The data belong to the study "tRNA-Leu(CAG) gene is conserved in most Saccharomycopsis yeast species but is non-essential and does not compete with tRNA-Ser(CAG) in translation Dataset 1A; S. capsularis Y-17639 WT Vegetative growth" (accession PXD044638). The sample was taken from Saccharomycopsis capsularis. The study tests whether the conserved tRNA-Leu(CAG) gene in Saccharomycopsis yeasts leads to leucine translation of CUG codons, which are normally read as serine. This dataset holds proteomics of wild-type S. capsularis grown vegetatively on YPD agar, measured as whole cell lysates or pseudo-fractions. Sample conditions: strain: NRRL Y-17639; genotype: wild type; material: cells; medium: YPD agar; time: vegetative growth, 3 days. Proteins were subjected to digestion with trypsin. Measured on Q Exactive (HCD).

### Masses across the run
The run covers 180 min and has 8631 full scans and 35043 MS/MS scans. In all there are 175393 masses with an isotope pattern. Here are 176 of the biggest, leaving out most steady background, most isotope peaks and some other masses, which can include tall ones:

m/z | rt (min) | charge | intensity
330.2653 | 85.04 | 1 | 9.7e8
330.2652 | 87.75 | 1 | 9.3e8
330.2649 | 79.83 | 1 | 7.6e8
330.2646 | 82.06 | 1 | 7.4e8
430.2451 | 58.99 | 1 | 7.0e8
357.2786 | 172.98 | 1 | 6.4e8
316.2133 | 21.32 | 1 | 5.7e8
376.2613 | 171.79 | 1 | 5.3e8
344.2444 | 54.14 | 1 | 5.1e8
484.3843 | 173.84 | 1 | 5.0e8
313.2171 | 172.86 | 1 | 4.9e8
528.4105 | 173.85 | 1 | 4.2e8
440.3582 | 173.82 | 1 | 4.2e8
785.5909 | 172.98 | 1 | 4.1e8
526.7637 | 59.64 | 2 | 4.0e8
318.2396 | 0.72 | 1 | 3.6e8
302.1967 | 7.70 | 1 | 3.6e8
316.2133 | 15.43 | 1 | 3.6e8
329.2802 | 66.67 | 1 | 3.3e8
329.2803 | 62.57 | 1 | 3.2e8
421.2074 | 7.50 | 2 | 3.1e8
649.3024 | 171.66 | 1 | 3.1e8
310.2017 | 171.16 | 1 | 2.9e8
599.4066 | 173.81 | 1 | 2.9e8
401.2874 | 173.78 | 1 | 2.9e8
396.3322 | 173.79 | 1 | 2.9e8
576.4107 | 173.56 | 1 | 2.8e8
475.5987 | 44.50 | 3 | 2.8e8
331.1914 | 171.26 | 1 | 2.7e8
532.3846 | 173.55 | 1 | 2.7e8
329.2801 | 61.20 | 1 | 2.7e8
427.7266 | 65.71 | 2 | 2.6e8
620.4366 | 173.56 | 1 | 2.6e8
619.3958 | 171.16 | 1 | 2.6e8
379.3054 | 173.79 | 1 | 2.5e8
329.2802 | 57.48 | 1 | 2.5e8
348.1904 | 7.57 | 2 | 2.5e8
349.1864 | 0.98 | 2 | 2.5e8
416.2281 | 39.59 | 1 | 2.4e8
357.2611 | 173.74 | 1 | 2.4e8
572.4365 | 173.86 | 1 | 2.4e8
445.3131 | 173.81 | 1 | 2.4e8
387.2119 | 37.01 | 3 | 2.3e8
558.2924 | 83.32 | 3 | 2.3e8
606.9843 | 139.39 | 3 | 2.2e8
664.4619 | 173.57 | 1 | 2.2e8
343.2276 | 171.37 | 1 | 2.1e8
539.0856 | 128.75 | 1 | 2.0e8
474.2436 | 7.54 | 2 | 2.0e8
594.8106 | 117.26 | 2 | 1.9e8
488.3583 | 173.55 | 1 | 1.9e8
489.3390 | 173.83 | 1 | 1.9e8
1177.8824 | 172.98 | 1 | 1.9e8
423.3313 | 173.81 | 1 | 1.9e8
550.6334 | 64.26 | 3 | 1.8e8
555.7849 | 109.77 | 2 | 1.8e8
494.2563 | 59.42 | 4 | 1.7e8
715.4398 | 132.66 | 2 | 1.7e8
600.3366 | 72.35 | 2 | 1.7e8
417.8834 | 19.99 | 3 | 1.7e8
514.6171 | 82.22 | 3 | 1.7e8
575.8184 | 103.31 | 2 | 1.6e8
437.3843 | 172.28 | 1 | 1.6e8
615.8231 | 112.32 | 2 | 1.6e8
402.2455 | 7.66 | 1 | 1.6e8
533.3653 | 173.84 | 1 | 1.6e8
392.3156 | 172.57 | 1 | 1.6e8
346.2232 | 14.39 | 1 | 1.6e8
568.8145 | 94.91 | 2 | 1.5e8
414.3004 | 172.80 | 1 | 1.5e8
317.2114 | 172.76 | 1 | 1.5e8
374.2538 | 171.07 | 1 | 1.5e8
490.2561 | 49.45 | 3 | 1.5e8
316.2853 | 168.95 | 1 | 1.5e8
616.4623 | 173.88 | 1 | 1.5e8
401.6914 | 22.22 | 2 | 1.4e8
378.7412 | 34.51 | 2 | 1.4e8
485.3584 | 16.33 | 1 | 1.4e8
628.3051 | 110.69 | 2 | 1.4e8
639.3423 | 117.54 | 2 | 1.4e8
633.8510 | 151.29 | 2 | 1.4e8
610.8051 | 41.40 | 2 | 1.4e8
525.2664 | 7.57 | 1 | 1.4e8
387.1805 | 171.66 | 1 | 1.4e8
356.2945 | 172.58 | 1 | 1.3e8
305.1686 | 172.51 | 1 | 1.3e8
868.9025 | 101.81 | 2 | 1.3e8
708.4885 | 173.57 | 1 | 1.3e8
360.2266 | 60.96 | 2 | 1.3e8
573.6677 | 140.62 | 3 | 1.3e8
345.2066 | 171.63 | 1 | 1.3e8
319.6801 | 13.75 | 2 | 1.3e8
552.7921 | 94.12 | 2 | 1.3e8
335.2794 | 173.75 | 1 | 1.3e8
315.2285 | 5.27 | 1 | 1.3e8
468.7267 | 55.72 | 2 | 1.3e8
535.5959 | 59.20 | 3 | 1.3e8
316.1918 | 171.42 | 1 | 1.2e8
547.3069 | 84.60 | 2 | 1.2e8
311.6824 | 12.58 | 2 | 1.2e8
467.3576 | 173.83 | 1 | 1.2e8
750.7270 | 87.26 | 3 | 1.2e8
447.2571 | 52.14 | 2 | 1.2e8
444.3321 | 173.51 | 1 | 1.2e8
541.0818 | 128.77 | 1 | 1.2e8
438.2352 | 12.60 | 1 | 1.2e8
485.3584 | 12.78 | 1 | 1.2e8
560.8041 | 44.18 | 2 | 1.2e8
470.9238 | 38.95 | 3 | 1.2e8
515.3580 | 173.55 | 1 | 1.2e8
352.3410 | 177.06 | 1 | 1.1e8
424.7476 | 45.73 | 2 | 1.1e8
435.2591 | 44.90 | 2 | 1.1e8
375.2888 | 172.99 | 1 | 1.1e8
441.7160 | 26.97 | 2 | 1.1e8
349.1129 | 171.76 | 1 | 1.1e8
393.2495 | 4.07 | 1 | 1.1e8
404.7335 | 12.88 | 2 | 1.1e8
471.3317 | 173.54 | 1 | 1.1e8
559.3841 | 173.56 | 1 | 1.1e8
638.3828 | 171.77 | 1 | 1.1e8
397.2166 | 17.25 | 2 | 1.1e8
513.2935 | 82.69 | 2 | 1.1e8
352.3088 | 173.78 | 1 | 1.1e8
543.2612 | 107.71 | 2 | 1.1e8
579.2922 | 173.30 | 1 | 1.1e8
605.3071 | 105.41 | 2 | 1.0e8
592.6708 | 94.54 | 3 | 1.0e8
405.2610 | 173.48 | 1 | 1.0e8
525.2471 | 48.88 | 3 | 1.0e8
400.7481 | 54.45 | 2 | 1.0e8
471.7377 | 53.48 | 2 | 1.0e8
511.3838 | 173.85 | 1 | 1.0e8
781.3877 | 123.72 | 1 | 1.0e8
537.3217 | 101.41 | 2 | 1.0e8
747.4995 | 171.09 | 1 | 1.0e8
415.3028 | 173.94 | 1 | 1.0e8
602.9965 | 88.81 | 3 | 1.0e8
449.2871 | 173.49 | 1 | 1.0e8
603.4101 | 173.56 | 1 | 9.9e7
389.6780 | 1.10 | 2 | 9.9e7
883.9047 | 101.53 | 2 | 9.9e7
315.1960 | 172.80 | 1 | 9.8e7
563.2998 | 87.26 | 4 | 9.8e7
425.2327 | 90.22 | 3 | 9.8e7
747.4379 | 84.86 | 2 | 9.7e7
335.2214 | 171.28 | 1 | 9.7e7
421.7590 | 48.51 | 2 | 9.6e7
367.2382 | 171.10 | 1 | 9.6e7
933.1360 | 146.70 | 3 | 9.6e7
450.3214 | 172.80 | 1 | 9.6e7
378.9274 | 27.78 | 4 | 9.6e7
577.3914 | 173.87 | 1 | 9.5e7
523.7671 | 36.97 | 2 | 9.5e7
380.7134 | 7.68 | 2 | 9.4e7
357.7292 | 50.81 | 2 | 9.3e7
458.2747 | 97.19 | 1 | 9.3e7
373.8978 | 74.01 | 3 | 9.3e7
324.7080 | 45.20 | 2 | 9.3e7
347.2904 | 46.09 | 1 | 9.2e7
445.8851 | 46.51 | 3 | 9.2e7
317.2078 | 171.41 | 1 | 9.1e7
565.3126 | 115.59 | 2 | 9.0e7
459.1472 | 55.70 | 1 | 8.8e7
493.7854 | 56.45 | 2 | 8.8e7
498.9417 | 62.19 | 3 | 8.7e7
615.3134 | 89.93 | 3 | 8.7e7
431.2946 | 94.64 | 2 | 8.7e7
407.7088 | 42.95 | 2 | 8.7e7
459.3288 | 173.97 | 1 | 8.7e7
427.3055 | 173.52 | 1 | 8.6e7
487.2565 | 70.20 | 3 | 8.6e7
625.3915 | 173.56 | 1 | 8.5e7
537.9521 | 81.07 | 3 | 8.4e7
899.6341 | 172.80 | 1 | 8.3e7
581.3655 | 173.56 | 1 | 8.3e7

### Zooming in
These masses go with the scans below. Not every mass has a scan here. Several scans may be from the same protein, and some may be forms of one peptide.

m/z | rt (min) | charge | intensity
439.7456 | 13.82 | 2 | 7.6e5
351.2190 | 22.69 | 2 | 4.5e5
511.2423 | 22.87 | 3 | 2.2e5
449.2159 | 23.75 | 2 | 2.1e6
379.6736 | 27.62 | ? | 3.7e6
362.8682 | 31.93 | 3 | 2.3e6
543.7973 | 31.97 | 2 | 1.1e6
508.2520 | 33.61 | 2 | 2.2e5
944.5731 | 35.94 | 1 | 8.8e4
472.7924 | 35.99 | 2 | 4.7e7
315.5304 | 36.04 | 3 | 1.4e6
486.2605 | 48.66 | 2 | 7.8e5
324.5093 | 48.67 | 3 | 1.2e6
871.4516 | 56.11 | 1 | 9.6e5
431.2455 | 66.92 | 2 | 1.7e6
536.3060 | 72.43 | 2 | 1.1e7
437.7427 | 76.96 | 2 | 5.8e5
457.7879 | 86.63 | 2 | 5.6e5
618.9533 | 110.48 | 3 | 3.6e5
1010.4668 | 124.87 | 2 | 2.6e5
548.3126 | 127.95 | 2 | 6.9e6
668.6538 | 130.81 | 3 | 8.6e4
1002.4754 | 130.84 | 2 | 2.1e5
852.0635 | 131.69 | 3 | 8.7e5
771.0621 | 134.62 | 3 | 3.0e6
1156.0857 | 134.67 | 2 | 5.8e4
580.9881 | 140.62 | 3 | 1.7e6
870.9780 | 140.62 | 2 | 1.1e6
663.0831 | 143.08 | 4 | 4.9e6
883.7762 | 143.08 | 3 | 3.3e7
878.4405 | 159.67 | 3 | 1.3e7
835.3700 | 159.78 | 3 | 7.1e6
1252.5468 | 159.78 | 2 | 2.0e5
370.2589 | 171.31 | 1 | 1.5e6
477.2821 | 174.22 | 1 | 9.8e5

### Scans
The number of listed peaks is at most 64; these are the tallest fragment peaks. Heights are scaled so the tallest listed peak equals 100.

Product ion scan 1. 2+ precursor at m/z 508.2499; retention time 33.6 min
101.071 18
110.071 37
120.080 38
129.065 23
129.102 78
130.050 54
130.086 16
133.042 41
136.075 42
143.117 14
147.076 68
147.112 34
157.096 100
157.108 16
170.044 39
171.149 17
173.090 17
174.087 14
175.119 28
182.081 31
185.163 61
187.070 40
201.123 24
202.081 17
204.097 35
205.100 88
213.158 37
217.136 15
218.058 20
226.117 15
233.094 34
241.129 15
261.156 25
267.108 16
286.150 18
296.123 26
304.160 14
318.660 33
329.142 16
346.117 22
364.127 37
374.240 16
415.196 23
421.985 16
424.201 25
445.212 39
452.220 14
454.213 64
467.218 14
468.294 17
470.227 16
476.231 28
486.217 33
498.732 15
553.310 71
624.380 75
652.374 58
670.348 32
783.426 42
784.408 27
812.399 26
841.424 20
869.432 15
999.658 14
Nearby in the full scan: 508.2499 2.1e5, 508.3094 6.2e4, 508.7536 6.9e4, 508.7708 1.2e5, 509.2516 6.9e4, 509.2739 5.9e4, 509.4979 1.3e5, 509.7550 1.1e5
Fragment ions: 147.076 y1 | 204.097 y2 | 364.127 y3 | 286.150 b2 | 553.310 b5 | 652.374 b6 | 812.399 b7 | 869.432 b8 | 129.065 y1-H2O | 130.050 y1-NH3 | 187.070 y2-NH3 | 346.117 y3-H2O | 624.380 a6 | 784.408 a7 | 101.071 imm(Q) | 133.042 imm(C(cam))
Leading candidate: REPLGVC(+57.02)GQ, almost certain
Protein: Aldehyde dehydrogenase (NAD(P)(+)) (DASC09_052760, A0AAV5QTT3, Saccharomycopsis crataegensis)

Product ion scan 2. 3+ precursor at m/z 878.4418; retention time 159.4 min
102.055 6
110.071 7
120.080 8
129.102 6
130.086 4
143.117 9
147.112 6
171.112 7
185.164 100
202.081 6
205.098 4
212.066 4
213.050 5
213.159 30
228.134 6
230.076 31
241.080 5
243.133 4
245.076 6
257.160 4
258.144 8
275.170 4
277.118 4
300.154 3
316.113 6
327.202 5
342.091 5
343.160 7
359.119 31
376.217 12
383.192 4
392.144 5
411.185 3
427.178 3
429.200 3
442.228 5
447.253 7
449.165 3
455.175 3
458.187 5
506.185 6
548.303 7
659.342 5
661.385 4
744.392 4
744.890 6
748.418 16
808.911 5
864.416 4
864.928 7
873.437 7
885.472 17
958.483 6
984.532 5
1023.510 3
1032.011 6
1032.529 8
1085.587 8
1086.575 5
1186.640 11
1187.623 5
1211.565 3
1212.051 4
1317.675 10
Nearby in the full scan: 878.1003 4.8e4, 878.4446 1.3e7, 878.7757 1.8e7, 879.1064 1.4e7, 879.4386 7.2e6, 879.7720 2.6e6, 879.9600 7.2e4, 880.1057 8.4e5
Fragment ions: 147.112 y1 | 275.170 y2 | 376.217 y3 | 447.253 y4 | 548.303 y5 | 661.385 y6 | 748.418 y7 | 885.472 y8 | 984.532 y9 | 1085.587 y10 | 1186.640 y11 | 1317.675 y12 | 659.342 y12²⁺ | 744.392 y14²⁺ | 808.911 y15²⁺ | 873.437 y16²⁺ | 958.483 y18²⁺ | 1032.011 y19²⁺ | 213.159 b2 | 327.202 b3 | 442.228 b4 | 129.102 y1-H2O | 130.086 y1-NH3 | 257.160 y2-H2O | 258.144 y2-NH3 | 864.928 y16-NH3²⁺ | 1023.510 y19-NH3²⁺ | 185.164 a2 | 143.117 int. GI-CO | 171.112 int. GI | 202.081 int. ND-CO | 205.098 int. FG | 228.134 int. IN | 230.076 int. ND | 243.133 int. IE | 245.076 int. DE | 277.118 int. EF | 300.154 int. GIE | 316.113 int. EEG | 343.160 int. IND | 359.119 int. NDE | 392.144 int. DEF | 449.165 int. DEFG | 506.185 int. NDEF | 102.055 imm(E) | 110.071 imm(H) | 120.080 imm(F) | 744.890 y14²⁺ 13C
Leading candidate: VINDEFGIEEGLMTTVHSITATQK, almost certain
Protein: Glyceraldehyde-3-phosphate dehydrogenase (DASC09_001690, A0AAV5QDP2, Saccharomycopsis crataegensis)

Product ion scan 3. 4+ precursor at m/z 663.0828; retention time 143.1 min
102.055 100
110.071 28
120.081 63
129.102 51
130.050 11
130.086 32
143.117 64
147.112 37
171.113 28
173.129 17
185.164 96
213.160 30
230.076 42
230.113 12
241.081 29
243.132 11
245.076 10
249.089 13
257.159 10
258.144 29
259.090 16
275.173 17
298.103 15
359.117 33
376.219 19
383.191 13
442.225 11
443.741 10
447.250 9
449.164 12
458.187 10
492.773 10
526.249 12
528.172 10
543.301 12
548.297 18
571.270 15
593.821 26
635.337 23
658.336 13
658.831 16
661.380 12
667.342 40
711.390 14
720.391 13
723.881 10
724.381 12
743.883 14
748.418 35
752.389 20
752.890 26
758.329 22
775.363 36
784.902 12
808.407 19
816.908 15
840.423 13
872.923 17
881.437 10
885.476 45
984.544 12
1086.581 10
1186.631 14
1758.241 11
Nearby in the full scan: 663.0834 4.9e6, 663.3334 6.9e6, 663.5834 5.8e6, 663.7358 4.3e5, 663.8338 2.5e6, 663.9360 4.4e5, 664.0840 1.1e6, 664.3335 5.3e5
Compared with scan 2, the neutral mass is about 16.00 Da heavier. The peaks in common include scan 2's y3, y4, y5, y6, y7, y8, y9 and y11. Shifted by that mass, divided by the ion's charge: scan 2's y12²⁺ to 667.342, y14²⁺ to 752.389, y15²⁺ to 816.908, y16²⁺ to 881.437.
Fragment ions: 147.112 y1 | 275.173 y2 | 376.219 y3 | 447.250 y4 | 548.297 y5 | 661.380 y6 | 748.418 y7 | 885.476 y8 | 984.544 y9 | 492.773 y9²⁺ | 543.301 y10²⁺ | 1186.631 y11 | 593.821 y11²⁺ | 667.342 y12²⁺ | 723.881 y13²⁺ | 752.389 y14²⁺ | 816.908 y15²⁺ | 881.437 y16²⁺ | 213.160 b2 | 442.225 b4 | 571.270 b5 | 775.363 b7 | 129.102 y1-H2O | 130.086 y1-NH3 | 257.159 y2-H2O | 258.144 y2-NH3 | 635.337 y12-CH4SO²⁺ | 658.336 y12-H2O²⁺ | 720.391 y14-CH4SO²⁺ | 743.883 y14-NH3²⁺ | 808.407 y15-NH3²⁺ | 872.923 y16-NH3²⁺ | 758.329 b7-NH3 | 185.164 a2 | 658.831 prec-NH3⁴⁺ | 143.117 int. GI-CO | 171.113 int. GI | 230.076 int. ND | 230.113 int. TQ | 241.081 int. EE-H2O | 243.132 int. IE | 245.076 int. DE | 249.089 int. M(+15.99)T | 259.090 int. EE | 359.117 int. NDE | 449.164 int. DEFG | 102.055 imm(E) | 110.071 imm(H) | 120.081 imm(F) | 724.381 y13²⁺ 13C | 752.890 y14²⁺ 13C
Leading candidate: VINDEFGIEEGLM(+15.99)TTVHSITATQK, almost certain
Protein: Glyceraldehyde-3-phosphate dehydrogenase (DASC09_001690, A0AAV5QDP2, Saccharomycopsis crataegensis)

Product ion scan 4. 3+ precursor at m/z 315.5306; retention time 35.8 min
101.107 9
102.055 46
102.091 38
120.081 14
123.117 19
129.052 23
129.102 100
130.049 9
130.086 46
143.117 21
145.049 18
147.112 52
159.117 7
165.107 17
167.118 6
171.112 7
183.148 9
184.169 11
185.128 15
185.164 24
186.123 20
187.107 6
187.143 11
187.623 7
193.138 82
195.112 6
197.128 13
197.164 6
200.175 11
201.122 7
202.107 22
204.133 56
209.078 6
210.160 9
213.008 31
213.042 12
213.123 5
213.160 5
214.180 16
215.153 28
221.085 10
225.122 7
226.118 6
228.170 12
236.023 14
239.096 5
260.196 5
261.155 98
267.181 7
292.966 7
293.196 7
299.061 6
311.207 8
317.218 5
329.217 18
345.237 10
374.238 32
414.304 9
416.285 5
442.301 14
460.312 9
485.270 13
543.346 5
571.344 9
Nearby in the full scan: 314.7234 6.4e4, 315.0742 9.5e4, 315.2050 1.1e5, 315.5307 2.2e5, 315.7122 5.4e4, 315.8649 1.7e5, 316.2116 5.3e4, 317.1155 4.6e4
Fragment ions: 147.112 y1 | 204.133 y2 | 261.155 y3 | 374.238 y4 | 187.623 y4²⁺ | 228.170 b2 | 329.217 b3 | 442.301 b4 | 571.344 b5 | 129.102 y1-H2O | 130.086 y1-NH3 | 186.123 y2-H2O | 187.107 y2-NH3 | 485.270 y5-H2O | 210.160 b2-H2O | 311.207 b3-H2O | 101.107 a1 | 200.175 a2 | 414.304 a4 | 543.346 a5 | 102.055 imm(E)
Leading candidate: KVTLELGGK, almost certain
Protein: Aldehyde dehydrogenase (NAD(P)(+)) (DASC09_052760, A0AAV5QTT3, Saccharomycopsis crataegensis)

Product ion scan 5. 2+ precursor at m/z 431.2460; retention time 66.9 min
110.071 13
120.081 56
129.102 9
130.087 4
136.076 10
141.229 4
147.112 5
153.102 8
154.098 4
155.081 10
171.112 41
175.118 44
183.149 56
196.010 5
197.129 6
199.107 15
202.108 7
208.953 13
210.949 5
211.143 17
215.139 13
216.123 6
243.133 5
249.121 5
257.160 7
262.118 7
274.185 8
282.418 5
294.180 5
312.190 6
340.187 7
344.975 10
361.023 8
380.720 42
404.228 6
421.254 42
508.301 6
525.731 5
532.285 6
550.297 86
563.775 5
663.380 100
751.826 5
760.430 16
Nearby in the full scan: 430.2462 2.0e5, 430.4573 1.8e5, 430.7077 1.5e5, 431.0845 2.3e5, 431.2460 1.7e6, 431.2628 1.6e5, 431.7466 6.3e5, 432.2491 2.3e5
Fragment ions: 175.118 y1 | 274.185 y2 | 421.254 y3 | 550.297 y4 | 663.380 y5 | 760.430 y6 | 380.720 y6²⁺ | 199.107 b2 | 312.190 b3 | 257.160 y2-NH3 | 404.228 y3-NH3 | 532.285 y4-H2O | 294.180 b3-H2O | 171.112 a2 | 183.149 int. PL-CO | 211.143 int. PL | 215.139 int. LE-CO | 243.133 int. LE | 340.187 int. PLE | 120.081 imm(F)
Leading candidate: TPLEFVR, almost certain
Protein: ATP-binding cassette family ATPase (DASC09_045850, A0AAV5QRS6, Saccharomycopsis crataegensis)

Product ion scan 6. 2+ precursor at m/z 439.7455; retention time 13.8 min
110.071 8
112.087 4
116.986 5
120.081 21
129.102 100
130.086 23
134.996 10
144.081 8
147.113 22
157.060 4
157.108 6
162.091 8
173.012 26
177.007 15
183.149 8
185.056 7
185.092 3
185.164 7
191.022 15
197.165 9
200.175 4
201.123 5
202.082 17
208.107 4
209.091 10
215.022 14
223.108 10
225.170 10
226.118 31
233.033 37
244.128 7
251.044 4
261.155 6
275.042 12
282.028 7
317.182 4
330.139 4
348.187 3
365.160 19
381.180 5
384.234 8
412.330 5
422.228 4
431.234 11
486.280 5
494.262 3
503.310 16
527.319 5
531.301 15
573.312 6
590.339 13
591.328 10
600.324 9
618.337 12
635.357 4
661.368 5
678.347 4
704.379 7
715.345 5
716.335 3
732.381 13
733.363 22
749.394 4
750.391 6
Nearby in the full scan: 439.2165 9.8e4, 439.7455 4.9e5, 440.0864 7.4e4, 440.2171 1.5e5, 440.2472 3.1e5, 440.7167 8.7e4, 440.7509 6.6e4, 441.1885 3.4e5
Fragment ions: none
Leading candidate: unassigned

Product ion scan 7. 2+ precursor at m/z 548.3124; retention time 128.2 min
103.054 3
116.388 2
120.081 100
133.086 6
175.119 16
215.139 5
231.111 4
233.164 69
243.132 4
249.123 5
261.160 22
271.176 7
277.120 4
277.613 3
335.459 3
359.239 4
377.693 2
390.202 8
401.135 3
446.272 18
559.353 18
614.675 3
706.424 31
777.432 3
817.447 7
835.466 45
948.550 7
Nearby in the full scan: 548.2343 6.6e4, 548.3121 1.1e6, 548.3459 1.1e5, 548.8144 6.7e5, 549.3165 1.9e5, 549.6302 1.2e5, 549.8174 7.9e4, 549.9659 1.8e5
Fragment ions: none
Leading candidate: none found

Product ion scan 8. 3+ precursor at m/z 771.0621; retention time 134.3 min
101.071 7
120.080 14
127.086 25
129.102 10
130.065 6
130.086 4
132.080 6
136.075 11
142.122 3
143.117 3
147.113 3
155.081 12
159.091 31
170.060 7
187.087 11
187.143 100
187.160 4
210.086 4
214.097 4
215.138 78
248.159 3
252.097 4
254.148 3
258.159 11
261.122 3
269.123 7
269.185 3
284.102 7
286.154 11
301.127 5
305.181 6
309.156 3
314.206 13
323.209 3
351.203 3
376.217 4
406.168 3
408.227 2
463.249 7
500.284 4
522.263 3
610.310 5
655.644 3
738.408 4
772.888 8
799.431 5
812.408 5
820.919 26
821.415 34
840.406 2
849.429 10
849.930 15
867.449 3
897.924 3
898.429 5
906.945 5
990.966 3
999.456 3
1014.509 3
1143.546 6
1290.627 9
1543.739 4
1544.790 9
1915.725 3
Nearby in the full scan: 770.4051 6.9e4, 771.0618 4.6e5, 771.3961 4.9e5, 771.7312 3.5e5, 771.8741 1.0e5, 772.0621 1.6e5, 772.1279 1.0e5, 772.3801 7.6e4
Fragment ions: 147.113 y1 | 248.159 y2 | 305.181 y3 | 376.217 y4 | 463.249 y5 | 610.310 y6 | 738.408 y7 | 867.449 y8 | 1014.509 y9 | 1143.546 y10 | 1290.627 y11 | 820.919 y15²⁺ | 849.429 y16²⁺ | 215.138 b2 | 314.206 b3 | 500.284 b4 | 129.102 y1-H2O | 130.086 y1-NH3 | 812.408 y15-NH3²⁺ | 840.406 y16-H2O²⁺ | 897.924 y17-NH3²⁺ | 990.966 y18-NH3²⁺ | 187.143 a2 | 127.086 int. GP-CO | 155.081 int. GP | 254.148 int. PGV | 258.159 int. VW-CO | 269.123 int. NGP | 286.154 int. VW | 301.127 int. WN | 309.156 int. GPPG | 351.203 int. PPGV | 120.080 imm(F) | 159.091 imm(W) | 821.415 y15²⁺ 13C | 849.930 y16²⁺ 13C | 898.429 y17-NH3²⁺ 13C
Leading candidate: TIVWNGPPGVFEFEKFSAGTK, almost certain
Protein: Phosphoglycerate kinase (DASC09_031200, A0AAV5QN90, Saccharomycopsis crataegensis)

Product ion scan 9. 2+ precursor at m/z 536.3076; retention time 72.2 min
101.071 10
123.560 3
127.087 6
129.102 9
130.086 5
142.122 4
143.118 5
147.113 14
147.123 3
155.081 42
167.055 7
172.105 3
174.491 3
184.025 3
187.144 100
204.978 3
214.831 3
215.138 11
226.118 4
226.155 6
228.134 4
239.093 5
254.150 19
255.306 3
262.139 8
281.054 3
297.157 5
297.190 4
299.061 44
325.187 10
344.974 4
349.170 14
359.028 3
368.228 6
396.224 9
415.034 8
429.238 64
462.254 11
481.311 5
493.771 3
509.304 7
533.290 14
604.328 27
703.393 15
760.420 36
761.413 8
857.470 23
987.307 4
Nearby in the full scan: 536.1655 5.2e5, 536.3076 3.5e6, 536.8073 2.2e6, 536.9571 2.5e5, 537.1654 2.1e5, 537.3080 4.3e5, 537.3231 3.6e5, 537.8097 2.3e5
Fragment ions: 147.113 y1 | 262.139 y2 | 349.170 y3 | 462.254 y4 | 533.290 y5 | 604.328 y6 | 703.393 y7 | 760.420 y8 | 857.470 y9 | 429.238 y9²⁺ | 215.138 b2 | 129.102 y1-H2O | 130.086 y1-NH3 | 187.144 a2 | 127.087 int. PG-CO | 155.081 int. PG | 228.134 int. GVA | 254.150 int. PGV | 325.187 int. PGVA | 396.224 int. PGVAA | 509.304 int. PGVAAL
Leading candidate: TLPGVAALSDK, almost certain
Protein: Phosphoglycerate kinase (DASC09_031200, A0AAV5QN90, Saccharomycopsis crataegensis)

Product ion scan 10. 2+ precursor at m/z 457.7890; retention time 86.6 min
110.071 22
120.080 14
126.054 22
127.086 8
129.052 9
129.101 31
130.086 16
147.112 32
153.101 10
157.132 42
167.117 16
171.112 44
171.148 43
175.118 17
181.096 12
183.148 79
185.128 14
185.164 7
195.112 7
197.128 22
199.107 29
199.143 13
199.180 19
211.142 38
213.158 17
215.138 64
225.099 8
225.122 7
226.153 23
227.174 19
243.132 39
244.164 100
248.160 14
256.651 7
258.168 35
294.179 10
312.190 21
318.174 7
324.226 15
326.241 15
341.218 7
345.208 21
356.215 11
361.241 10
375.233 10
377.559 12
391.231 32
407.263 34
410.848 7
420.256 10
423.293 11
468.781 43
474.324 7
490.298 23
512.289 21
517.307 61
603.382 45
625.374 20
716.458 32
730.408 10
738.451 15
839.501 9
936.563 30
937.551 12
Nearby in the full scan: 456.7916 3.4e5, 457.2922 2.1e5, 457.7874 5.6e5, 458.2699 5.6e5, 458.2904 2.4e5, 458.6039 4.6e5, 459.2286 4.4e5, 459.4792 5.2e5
Fragment ions: 147.112 y1 | 244.164 y2 | 391.231 y3 | 490.298 y4 | 603.382 y5 | 716.458 y6 | 407.263 y7²⁺ | 199.107 b2 | 312.190 b3 | 129.101 y1-H2O | 130.086 y1-NH3 | 226.153 y2-H2O | 181.096 b2-H2O | 294.179 b3-H2O | 171.112 a2 | 324.226 int. PII | 326.241 int. IIV | 423.293 int. PIIV | 120.080 imm(F)
Leading candidate: TPIIVFPK, almost certain
Protein: Membrane morphogenesis protein (DASC09_011270, A0AAV5QGQ3, Saccharomycopsis crataegensis)

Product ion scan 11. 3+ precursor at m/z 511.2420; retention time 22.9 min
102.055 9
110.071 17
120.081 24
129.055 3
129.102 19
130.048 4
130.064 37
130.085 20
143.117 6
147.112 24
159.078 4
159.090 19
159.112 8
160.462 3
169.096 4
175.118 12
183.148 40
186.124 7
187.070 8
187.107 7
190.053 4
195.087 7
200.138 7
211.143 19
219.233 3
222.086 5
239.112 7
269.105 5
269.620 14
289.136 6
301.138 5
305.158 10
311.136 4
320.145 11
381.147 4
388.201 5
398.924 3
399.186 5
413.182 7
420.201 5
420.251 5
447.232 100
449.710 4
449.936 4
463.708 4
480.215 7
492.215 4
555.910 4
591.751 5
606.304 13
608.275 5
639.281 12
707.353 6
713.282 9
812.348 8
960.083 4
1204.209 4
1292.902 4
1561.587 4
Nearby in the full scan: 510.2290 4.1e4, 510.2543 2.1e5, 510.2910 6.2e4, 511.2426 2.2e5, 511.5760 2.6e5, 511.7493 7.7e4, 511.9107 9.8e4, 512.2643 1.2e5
Fragment ions: 147.112 y1 | 606.304 y6 | 707.353 y7 | 239.112 b2 | 639.281 b5 | 320.145 b5²⁺ | 413.182 b6²⁺ | 463.708 b7²⁺ | 492.215 b8²⁺ | 129.102 y1-H2O | 130.085 y1-NH3 | 311.136 b5-H2O²⁺ | 102.055 imm(E) | 110.071 imm(H) | 159.090 imm(W)
Leading candidate: THREDWTGESSVK, almost certain
Protein: Vacuolar transporter chaperone complex subunit 4 (DASC09_011570, A0AAV5QGT2, Saccharomycopsis crataegensis)

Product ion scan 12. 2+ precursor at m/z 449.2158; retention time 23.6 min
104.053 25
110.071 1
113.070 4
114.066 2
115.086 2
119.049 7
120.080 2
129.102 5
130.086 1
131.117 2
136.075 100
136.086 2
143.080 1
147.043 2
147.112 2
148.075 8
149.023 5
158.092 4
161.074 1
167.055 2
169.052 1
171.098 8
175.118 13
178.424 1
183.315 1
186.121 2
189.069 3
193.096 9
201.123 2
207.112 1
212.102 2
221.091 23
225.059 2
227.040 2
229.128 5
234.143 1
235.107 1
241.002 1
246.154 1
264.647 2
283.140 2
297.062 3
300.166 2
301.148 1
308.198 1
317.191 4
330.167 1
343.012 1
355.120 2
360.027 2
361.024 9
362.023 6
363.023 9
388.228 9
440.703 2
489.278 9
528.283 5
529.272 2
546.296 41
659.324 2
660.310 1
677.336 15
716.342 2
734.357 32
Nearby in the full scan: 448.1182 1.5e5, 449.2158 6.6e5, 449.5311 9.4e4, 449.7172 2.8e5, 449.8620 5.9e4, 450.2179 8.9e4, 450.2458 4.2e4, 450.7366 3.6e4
Fragment ions: 175.118 y1 | 246.154 y2 | 317.191 y3 | 388.228 y4 | 489.278 y5 | 546.296 y6 | 677.336 y7 | 734.357 y8 | 221.091 b2 | 158.092 y1-NH3 | 229.128 y2-NH3 | 300.166 y3-NH3 | 528.283 y6-H2O | 529.272 y6-NH3 | 264.647 y6-H2O²⁺ | 659.324 y7-H2O | 660.310 y7-NH3 | 330.167 y7-H2O²⁺ | 716.342 y8-H2O | 193.096 a2 | 440.703 prec-NH3²⁺ | 115.086 int. AA-CO | 143.080 int. AA | 161.074 int. GM-CO | 189.069 int. GM | 301.148 int. GTAA | 104.053 imm(M) | 136.075 imm(Y)
Leading candidate: YGMGTAAAR, almost certain
Protein: Pyruvate dehydrogenase E1 component subunit alpha (DASC09_014810, A0AAV5QHQ6, Saccharomycopsis crataegensis)

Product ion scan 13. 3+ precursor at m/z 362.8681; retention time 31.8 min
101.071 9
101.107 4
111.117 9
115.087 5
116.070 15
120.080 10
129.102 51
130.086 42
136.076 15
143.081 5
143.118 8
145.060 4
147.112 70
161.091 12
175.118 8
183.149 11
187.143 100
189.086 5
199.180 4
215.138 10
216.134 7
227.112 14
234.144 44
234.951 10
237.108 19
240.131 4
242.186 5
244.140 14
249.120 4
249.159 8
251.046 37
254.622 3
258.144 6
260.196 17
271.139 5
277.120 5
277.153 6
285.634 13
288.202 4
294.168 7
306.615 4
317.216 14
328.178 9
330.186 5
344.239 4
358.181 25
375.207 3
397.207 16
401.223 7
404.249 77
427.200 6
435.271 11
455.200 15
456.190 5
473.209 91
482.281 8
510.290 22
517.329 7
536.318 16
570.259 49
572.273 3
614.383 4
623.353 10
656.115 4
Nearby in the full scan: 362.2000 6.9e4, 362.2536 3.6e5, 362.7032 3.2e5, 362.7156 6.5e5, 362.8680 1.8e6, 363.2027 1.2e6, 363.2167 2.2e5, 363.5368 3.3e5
Fragment ions: 147.112 y1 | 260.196 y2 | 317.216 y3 | 404.249 y4 | 517.329 y5 | 614.383 y6 | 244.140 b2 | 358.181 b3 | 473.209 b4 | 237.108 b4²⁺ | 570.259 b5 | 285.634 b5²⁺ | 129.102 y1-H2O | 130.086 y1-NH3 | 242.186 y2-H2O | 227.112 b2-NH3 | 455.200 b4-H2O | 277.120 b5-NH3²⁺ | 330.186 a3 | 145.060 int. SG | 240.131 int. ISG-H2O | 258.144 int. ISG | 101.107 imm(K)
Leading candidate: SRNDPISGLK, almost certain
Protein: Pyruvate dehydrogenase E1 component subunit alpha (DASC09_014810, A0AAV5QHQ6, Saccharomycopsis crataegensis)

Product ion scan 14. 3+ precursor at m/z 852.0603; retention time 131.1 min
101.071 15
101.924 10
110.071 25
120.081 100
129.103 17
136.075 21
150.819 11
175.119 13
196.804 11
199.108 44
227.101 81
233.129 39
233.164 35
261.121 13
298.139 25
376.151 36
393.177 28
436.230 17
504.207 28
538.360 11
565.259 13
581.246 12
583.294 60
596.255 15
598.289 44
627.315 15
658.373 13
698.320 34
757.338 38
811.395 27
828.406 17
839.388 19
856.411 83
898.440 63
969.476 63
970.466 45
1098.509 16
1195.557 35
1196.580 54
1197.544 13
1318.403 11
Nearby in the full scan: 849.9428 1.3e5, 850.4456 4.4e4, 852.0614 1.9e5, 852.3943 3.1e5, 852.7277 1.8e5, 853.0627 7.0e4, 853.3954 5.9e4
Fragment ions: 175.119 y1 | 436.230 y3 | 583.294 y4 | 698.320 y5 | 811.395 y6 | 898.440 y7 | 1098.509 y9 | 1195.557 y10 | 598.289 y10²⁺ | 757.338 b7 | 856.411 b8 | 969.476 b9 | 839.388 b8-NH3 | 233.164 a2 | 199.108 int. PE-CO | 227.101 int. PE | 298.139 int. PEA | 101.071 imm(Q) | 110.071 imm(H) | 120.081 imm(F)
Leading candidate: LFNGGHMVP(+15.99)M(+15.99)DQPEASLDFFNR, highly likely
Protein: Carboxypeptidase (DASC09_019470, A0AAV5QJ30, Saccharomycopsis crataegensis)

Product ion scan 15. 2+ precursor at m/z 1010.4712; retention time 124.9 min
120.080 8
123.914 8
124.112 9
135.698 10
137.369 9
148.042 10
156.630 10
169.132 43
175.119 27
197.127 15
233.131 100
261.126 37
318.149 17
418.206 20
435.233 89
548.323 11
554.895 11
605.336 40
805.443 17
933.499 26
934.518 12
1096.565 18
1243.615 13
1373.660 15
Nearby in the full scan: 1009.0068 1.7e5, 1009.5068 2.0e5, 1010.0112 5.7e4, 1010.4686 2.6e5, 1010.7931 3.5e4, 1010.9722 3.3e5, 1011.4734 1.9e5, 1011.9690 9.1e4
Fragment ions: 175.119 y1 | 435.233 y3 | 548.323 y4 | 605.336 y5 | 805.443 y7 | 933.499 y8 | 1096.565 y9 | 261.126 b2 | 318.149 b3 | 418.206 y3-NH3 | 197.127 b2-CH4SO | 233.131 a2 | 120.080 imm(F)
Leading candidate: M(+15.99)IGNSEEFYQSLGLPYR, almost certain
Protein: serine--tRNA ligase (DASC09_045240, A0AAV5QRX1, Saccharomycopsis crataegensis)

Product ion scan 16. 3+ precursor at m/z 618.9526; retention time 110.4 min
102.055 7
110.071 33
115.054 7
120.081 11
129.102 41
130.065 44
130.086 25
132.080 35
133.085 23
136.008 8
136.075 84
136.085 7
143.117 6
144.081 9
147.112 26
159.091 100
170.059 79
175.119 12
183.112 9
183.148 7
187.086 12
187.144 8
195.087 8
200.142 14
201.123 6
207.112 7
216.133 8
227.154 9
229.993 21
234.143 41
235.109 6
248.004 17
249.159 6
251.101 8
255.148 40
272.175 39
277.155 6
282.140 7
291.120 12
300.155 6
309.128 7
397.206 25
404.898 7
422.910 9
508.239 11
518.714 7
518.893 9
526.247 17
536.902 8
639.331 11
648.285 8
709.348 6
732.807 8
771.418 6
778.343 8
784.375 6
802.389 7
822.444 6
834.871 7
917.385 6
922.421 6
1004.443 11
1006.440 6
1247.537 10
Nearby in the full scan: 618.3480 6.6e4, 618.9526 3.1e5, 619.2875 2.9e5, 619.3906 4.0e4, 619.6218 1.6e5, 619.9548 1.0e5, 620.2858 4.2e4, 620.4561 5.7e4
Fragment ions: 147.112 y1 | 234.143 y2 | 397.206 y3 | 526.247 y4 | 639.331 y5 | 802.389 y6 | 1004.443 y8 | 1247.537 y10 | 778.343 y13²⁺ | 834.871 y14²⁺ | 129.102 y1-H2O | 130.086 y1-NH3 | 216.133 y2-H2O | 508.239 y4-H2O | 784.375 y6-H2O | 648.285 b6-NH3 | 518.714 b9-NH3²⁺ | 272.175 a2 | 195.087 int. HG | 249.159 int. YL-CO | 251.101 int. YS | 277.155 int. YL | 309.128 int. GNH | 102.055 imm(E) | 110.071 imm(H) | 136.075 imm(Y) | 159.091 imm(W)
Leading candidate: WLGNHGWSDYLEYSK, almost certain
Protein: Carboxypeptidase (DASC09_019470, A0AAV5QJ30, Saccharomycopsis crataegensis)

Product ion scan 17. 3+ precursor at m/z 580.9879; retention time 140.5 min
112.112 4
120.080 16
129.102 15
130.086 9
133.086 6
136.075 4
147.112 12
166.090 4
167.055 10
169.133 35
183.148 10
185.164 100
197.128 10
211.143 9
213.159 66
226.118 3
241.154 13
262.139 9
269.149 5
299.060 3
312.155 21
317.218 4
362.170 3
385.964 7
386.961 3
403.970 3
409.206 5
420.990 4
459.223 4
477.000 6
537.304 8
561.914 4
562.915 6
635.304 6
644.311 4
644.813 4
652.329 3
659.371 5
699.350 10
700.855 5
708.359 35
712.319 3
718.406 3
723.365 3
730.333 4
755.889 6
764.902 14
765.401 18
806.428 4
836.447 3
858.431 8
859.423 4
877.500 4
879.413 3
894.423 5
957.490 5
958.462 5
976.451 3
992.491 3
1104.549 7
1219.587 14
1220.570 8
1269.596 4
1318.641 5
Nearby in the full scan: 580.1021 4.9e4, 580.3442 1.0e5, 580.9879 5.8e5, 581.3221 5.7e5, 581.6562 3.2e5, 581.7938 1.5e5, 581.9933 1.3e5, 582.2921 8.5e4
Fragment ions: 147.112 y1 | 262.139 y2 | 409.206 y3 | 537.304 y4 | 652.329 y5 | 723.365 y6 | 836.447 y7 | 1219.587 y10 | 708.359 y12²⁺ | 764.902 y13²⁺ | 213.159 b2 | 659.371 b6 | 129.102 y1-H2O | 130.086 y1-NH3 | 635.304 y5-NH3 | 699.350 y12-H2O²⁺ | 755.889 y13-H2O²⁺ | 185.164 a2 | 169.133 int. PV-CO | 183.148 int. LP-CO | 197.128 int. PV | 211.143 int. LP | 120.080 imm(F) | 765.401 y13²⁺ 13C
Leading candidate: IVLPVDFVIADKFDK, carrying a sodium ion in place of a proton (+21.982 Da) at an undetermined site, highly likely
Protein: Phosphoglycerate kinase (DASC09_031200, A0AAV5QN90, Saccharomycopsis crataegensis)

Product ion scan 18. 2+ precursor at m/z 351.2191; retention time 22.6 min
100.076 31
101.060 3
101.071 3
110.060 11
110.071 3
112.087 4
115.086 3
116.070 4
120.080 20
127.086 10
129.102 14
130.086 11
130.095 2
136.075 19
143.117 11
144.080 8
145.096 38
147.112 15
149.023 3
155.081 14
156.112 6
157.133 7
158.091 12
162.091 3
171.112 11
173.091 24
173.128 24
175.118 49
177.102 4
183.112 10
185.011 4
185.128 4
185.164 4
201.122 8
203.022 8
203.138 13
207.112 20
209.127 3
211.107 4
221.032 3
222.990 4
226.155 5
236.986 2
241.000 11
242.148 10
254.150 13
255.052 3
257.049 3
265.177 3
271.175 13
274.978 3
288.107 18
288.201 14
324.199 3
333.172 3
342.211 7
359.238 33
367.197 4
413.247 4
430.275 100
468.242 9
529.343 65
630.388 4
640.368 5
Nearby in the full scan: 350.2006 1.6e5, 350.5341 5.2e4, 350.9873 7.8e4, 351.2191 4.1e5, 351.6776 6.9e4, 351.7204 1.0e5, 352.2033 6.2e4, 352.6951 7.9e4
Fragment ions: 175.118 y1 | 288.201 y2 | 359.238 y3 | 430.275 y4 | 529.343 y5 | 265.177 y5²⁺ | 630.388 y6 | 173.091 b2 | 158.091 y1-NH3 | 271.175 y2-NH3 | 413.247 y4-NH3 | 155.081 b2-H2O | 254.150 b3-H2O | 145.096 a2 | 342.211 prec-H2O²⁺ | 143.117 int. VA-CO | 157.133 int. AL-CO | 171.112 int. VA | 173.128 int. TV-CO | 183.112 int. TV-H2O | 185.128 int. AL | 201.122 int. TV | 242.148 int. VAA | 112.087 imm(R-NH3)
Leading candidate: ATVAALR, almost certain
Protein: RP28 (DASC09_057160, A0AAV5QVC6, Saccharomycopsis crataegensis)

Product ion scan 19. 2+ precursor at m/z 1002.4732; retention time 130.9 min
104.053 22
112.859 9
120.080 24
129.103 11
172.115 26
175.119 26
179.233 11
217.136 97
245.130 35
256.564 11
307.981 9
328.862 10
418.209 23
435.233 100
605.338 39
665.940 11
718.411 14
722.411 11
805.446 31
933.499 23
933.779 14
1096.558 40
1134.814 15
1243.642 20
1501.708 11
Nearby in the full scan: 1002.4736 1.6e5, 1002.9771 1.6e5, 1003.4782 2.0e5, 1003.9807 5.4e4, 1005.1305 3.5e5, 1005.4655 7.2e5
Relative to scan 15, the neutral mass is about 16.00 Da lighter. Shared peaks include scan 15's y1, y3, y5, y7, y8 and y9. Shifted by that mass: scan 15's b2 to 245.130.
Fragment ions: 175.119 y1 | 435.233 y3 | 605.338 y5 | 718.411 y6 | 805.446 y7 | 933.499 y8 | 1096.558 y9 | 1243.642 y10 | 1501.708 y12 | 245.130 b2 | 418.209 y3-NH3 | 217.136 a2 | 104.053 imm(M) | 120.080 imm(F)
Leading candidate: MIGNSEEFYQSLGLPYR, almost certain
Protein: serine--tRNA ligase (DASC09_045240, A0AAV5QRX1, Saccharomycopsis crataegensis)

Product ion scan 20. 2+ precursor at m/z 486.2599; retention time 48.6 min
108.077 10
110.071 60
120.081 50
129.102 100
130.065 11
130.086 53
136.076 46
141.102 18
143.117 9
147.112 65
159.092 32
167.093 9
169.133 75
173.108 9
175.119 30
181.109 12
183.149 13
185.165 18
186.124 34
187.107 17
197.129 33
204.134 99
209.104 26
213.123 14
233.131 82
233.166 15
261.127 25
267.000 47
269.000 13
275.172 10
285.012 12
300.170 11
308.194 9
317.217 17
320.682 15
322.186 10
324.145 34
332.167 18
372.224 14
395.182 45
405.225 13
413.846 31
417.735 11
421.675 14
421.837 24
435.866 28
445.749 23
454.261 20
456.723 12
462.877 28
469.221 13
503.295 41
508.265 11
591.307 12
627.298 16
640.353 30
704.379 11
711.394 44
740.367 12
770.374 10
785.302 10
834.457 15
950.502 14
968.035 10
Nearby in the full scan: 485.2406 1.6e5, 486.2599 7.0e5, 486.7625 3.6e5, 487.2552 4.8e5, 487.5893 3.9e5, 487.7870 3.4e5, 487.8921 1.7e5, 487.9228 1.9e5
Fragment ions: 147.112 y1 | 204.134 y2 | 317.217 y3 | 503.295 y4 | 640.353 y5 | 320.682 y5²⁺ | 711.394 y6 | 261.127 b2 | 332.167 b3 | 469.221 b4 | 129.102 y1-H2O | 130.086 y1-NH3 | 186.124 y2-H2O | 187.107 y2-NH3 | 197.129 b2-CH4SO | 405.225 b4-CH4SO | 233.131 a2 | 454.261 prec-CH4SO²⁺ | 322.186 int. IAH | 395.182 int. AHW | 508.265 int. IAHW | 110.071 imm(H) | 159.092 imm(W)
Leading candidate: M(+15.99)IAHWLGK, almost certain
Protein: Aminopeptidase (DASC09_049120, A0AAV5QRS4, Saccharomycopsis crataegensis)

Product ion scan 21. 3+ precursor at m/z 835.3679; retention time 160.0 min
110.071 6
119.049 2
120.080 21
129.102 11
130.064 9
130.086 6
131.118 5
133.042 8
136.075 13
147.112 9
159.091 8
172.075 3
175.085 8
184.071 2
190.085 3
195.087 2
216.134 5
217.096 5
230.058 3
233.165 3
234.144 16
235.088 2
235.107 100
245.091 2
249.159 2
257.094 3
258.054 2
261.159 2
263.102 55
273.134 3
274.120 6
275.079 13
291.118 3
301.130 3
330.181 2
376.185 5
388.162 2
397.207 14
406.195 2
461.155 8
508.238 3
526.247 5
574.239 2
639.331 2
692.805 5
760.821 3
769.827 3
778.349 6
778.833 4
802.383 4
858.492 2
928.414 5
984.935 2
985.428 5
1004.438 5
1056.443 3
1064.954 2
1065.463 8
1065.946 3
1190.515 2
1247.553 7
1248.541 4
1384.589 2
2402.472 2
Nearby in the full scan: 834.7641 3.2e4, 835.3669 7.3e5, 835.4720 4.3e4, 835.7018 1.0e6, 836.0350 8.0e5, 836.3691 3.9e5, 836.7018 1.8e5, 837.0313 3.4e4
Against scan 16, the neutral mass is about 649.25 Da heavier. Recurring here: scan 16's y2, y3, y4, y5, y6, y8, y10 and y13²⁺.
Fragment ions: 147.112 y1 | 234.144 y2 | 397.207 y3 | 526.247 y4 | 639.331 y5 | 802.383 y6 | 1004.438 y8 | 1190.515 y9 | 1247.553 y10 | 1384.589 y11 | 692.805 y11²⁺ | 778.349 y13²⁺ | 984.935 y16²⁺ | 1064.954 y17²⁺ | 263.102 b2 | 376.185 b3 | 129.102 y1-H2O | 130.086 y1-NH3 | 216.134 y2-H2O | 508.238 y4-H2O | 769.827 y13-NH3²⁺ | 1056.443 y17-NH3²⁺ | 245.091 b2-H2O | 235.107 a2 | 195.087 int. HG | 233.165 int. FI-CO | 261.159 int. FI | 273.134 int. NW-CO | 274.120 int. IC(+57.02) | 275.079 int. C(+57.02)N | 301.130 int. NW | 388.162 int. IC(+57.02)N | 406.195 int. YLE | 461.155 int. C(+57.02)NW | 574.239 int. IC(+57.02)NW | 110.071 imm(H) | 120.080 imm(F) | 133.042 imm(C(cam)) | 136.075 imm(Y) | 159.091 imm(W)
Leading candidate: DFIC(+57.02)NWLGNHGWSDYLEYSK, almost certain
Protein: Carboxypeptidase (DASC09_019470, A0AAV5QJ30, Saccharomycopsis crataegensis)

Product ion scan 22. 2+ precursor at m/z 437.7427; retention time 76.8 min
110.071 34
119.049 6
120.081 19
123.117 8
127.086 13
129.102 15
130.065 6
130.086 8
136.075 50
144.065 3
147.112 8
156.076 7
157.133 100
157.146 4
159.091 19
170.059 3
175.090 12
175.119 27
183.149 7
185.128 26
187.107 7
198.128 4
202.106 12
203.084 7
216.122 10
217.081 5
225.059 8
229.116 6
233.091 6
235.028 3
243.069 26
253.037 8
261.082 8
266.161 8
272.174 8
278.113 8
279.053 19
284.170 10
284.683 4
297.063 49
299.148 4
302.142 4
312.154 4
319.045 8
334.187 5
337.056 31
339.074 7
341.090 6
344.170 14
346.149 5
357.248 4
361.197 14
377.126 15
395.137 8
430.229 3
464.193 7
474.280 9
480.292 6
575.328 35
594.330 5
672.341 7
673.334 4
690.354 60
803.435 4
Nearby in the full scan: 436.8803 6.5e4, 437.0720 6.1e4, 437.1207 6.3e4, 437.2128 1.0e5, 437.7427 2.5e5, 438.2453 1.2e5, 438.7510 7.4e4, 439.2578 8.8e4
Fragment ions: 175.119 y1 | 361.197 y2 | 474.280 y3 | 575.328 y4 | 690.354 y5 | 803.435 y6 | 185.128 b2 | 344.170 y2-NH3 | 672.341 y5-H2O | 673.334 y5-NH3 | 157.133 a2 | 159.091 imm(W)
Leading candidate: ALDTIWR, almost certain
Protein: Phosphate transporter (DASC09_047390, A0AAV5QRP6, Saccharomycopsis crataegensis)

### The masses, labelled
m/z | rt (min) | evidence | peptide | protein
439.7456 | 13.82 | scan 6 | not assigned | -
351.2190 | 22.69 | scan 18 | ATVAALR | RP28 (A0AAV5QVC6)
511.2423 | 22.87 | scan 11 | THREDWTGESSVK | Vacuolar transporter chaperone complex subunit 4 (A0AAV5QGT2)
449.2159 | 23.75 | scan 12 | YGMGTAAAR | Pyruvate dehydrogenase E1 component subunit alpha (A0AAV5QHQ6)
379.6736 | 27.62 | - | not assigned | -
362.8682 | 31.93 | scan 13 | SRNDPISGLK | Pyruvate dehydrogenase E1 component subunit alpha (A0AAV5QHQ6)
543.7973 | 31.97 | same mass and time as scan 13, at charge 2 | SRNDPISGLK | Pyruvate dehydrogenase E1 component subunit alpha (A0AAV5QHQ6)
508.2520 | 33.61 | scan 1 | REPLGVC(+57.02)GQ | Aldehyde dehydrogenase (NAD(P)(+)) (A0AAV5QTT3)
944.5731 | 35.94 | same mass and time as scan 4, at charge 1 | KVTLELGGK | Aldehyde dehydrogenase (NAD(P)(+)) (A0AAV5QTT3)
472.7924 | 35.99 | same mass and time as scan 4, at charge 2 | KVTLELGGK | Aldehyde dehydrogenase (NAD(P)(+)) (A0AAV5QTT3)
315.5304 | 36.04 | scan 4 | KVTLELGGK | Aldehyde dehydrogenase (NAD(P)(+)) (A0AAV5QTT3)
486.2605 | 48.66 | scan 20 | M(+15.99)IAHWLGK | Aminopeptidase (A0AAV5QRS4)
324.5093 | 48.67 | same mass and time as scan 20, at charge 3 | M(+15.99)IAHWLGK | Aminopeptidase (A0AAV5QRS4)
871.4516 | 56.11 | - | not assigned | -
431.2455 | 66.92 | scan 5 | TPLEFVR | ATP-binding cassette family ATPase (A0AAV5QRS6)
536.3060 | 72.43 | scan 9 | TLPGVAALSDK | Phosphoglycerate kinase (A0AAV5QN90)
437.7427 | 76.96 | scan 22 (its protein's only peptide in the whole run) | ALDTIWR | Phosphate transporter (A0AAV5QRP6) (rests on one peptide)
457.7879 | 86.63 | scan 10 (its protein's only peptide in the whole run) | TPIIVFPK | Membrane morphogenesis protein (A0AAV5QGQ3) (rests on one peptide)
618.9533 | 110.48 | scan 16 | WLGNHGWSDYLEYSK | Carboxypeptidase (A0AAV5QJ30)
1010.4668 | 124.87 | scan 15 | M(+15.99)IGNSEEFYQSLGLPYR | serine--tRNA ligase (A0AAV5QRX1)
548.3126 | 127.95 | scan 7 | not assigned | -
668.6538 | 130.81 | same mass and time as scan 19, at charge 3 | MIGNSEEFYQSLGLPYR | serine--tRNA ligase (A0AAV5QRX1)
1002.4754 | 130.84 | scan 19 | MIGNSEEFYQSLGLPYR | serine--tRNA ligase (A0AAV5QRX1)
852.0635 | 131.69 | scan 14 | LFNGGHMVP(+15.99)M(+15.99)DQPEASLDFFNR | Carboxypeptidase (A0AAV5QJ30)
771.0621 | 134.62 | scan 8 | TIVWNGPPGVFEFEKFSAGTK | Phosphoglycerate kinase (A0AAV5QN90)
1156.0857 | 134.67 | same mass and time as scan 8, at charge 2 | TIVWNGPPGVFEFEKFSAGTK | Phosphoglycerate kinase (A0AAV5QN90)
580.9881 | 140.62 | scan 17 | IVLPVDFVIADKFDK + a sodium ion in place of a proton (+21.982 Da) (site open) | Phosphoglycerate kinase (A0AAV5QN90)
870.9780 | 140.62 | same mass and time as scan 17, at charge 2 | IVLPVDFVIADKFDK plus a sodium ion in place of a proton (+21.982 Da), site not determined | Phosphoglycerate kinase (A0AAV5QN90)
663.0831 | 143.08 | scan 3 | VINDEFGIEEGLM(+15.99)TTVHSITATQK | Glyceraldehyde-3-phosphate dehydrogenase (A0AAV5QDP2)
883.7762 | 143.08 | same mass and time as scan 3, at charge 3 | VINDEFGIEEGLM(+15.99)TTVHSITATQK | Glyceraldehyde-3-phosphate dehydrogenase (A0AAV5QDP2)
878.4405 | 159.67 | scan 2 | VINDEFGIEEGLMTTVHSITATQK | Glyceraldehyde-3-phosphate dehydrogenase (A0AAV5QDP2)
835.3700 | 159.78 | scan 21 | DFIC(+57.02)NWLGNHGWSDYLEYSK | Carboxypeptidase (A0AAV5QJ30)
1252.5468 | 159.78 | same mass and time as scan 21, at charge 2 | DFIC(+57.02)NWLGNHGWSDYLEYSK | Carboxypeptidase (A0AAV5QJ30)
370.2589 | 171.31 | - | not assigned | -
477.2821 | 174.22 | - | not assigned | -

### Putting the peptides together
- Scans 1 and 4: 2 peptides of Aldehyde dehydrogenase (NAD(P)(+)) (DASC09_052760, A0AAV5QTT3, Saccharomycopsis crataegensis). These scans cover residues 181-189 and 289-297 of its 524 residues.
- Scans 8, 9 and 17: 3 peptides of Phosphoglycerate kinase (DASC09_031200, A0AAV5QN90, Saccharomycopsis crataegensis). These scans cover residues 278-292, 331-351 and 405-415 of its 416 residues.
- Scans 12 and 13: 2 peptides of Pyruvate dehydrogenase E1 component subunit alpha (DASC09_014810, A0AAV5QHQ6, Saccharomycopsis crataegensis). These scans cover residues 229-237 and 314-323 of its 405 residues.
- Scans 14, 16 and 21: 3 peptides of Carboxypeptidase (DASC09_019470, A0AAV5QJ30, Saccharomycopsis crataegensis). These scans cover residues 464-483 and 517-538 of its 548 residues.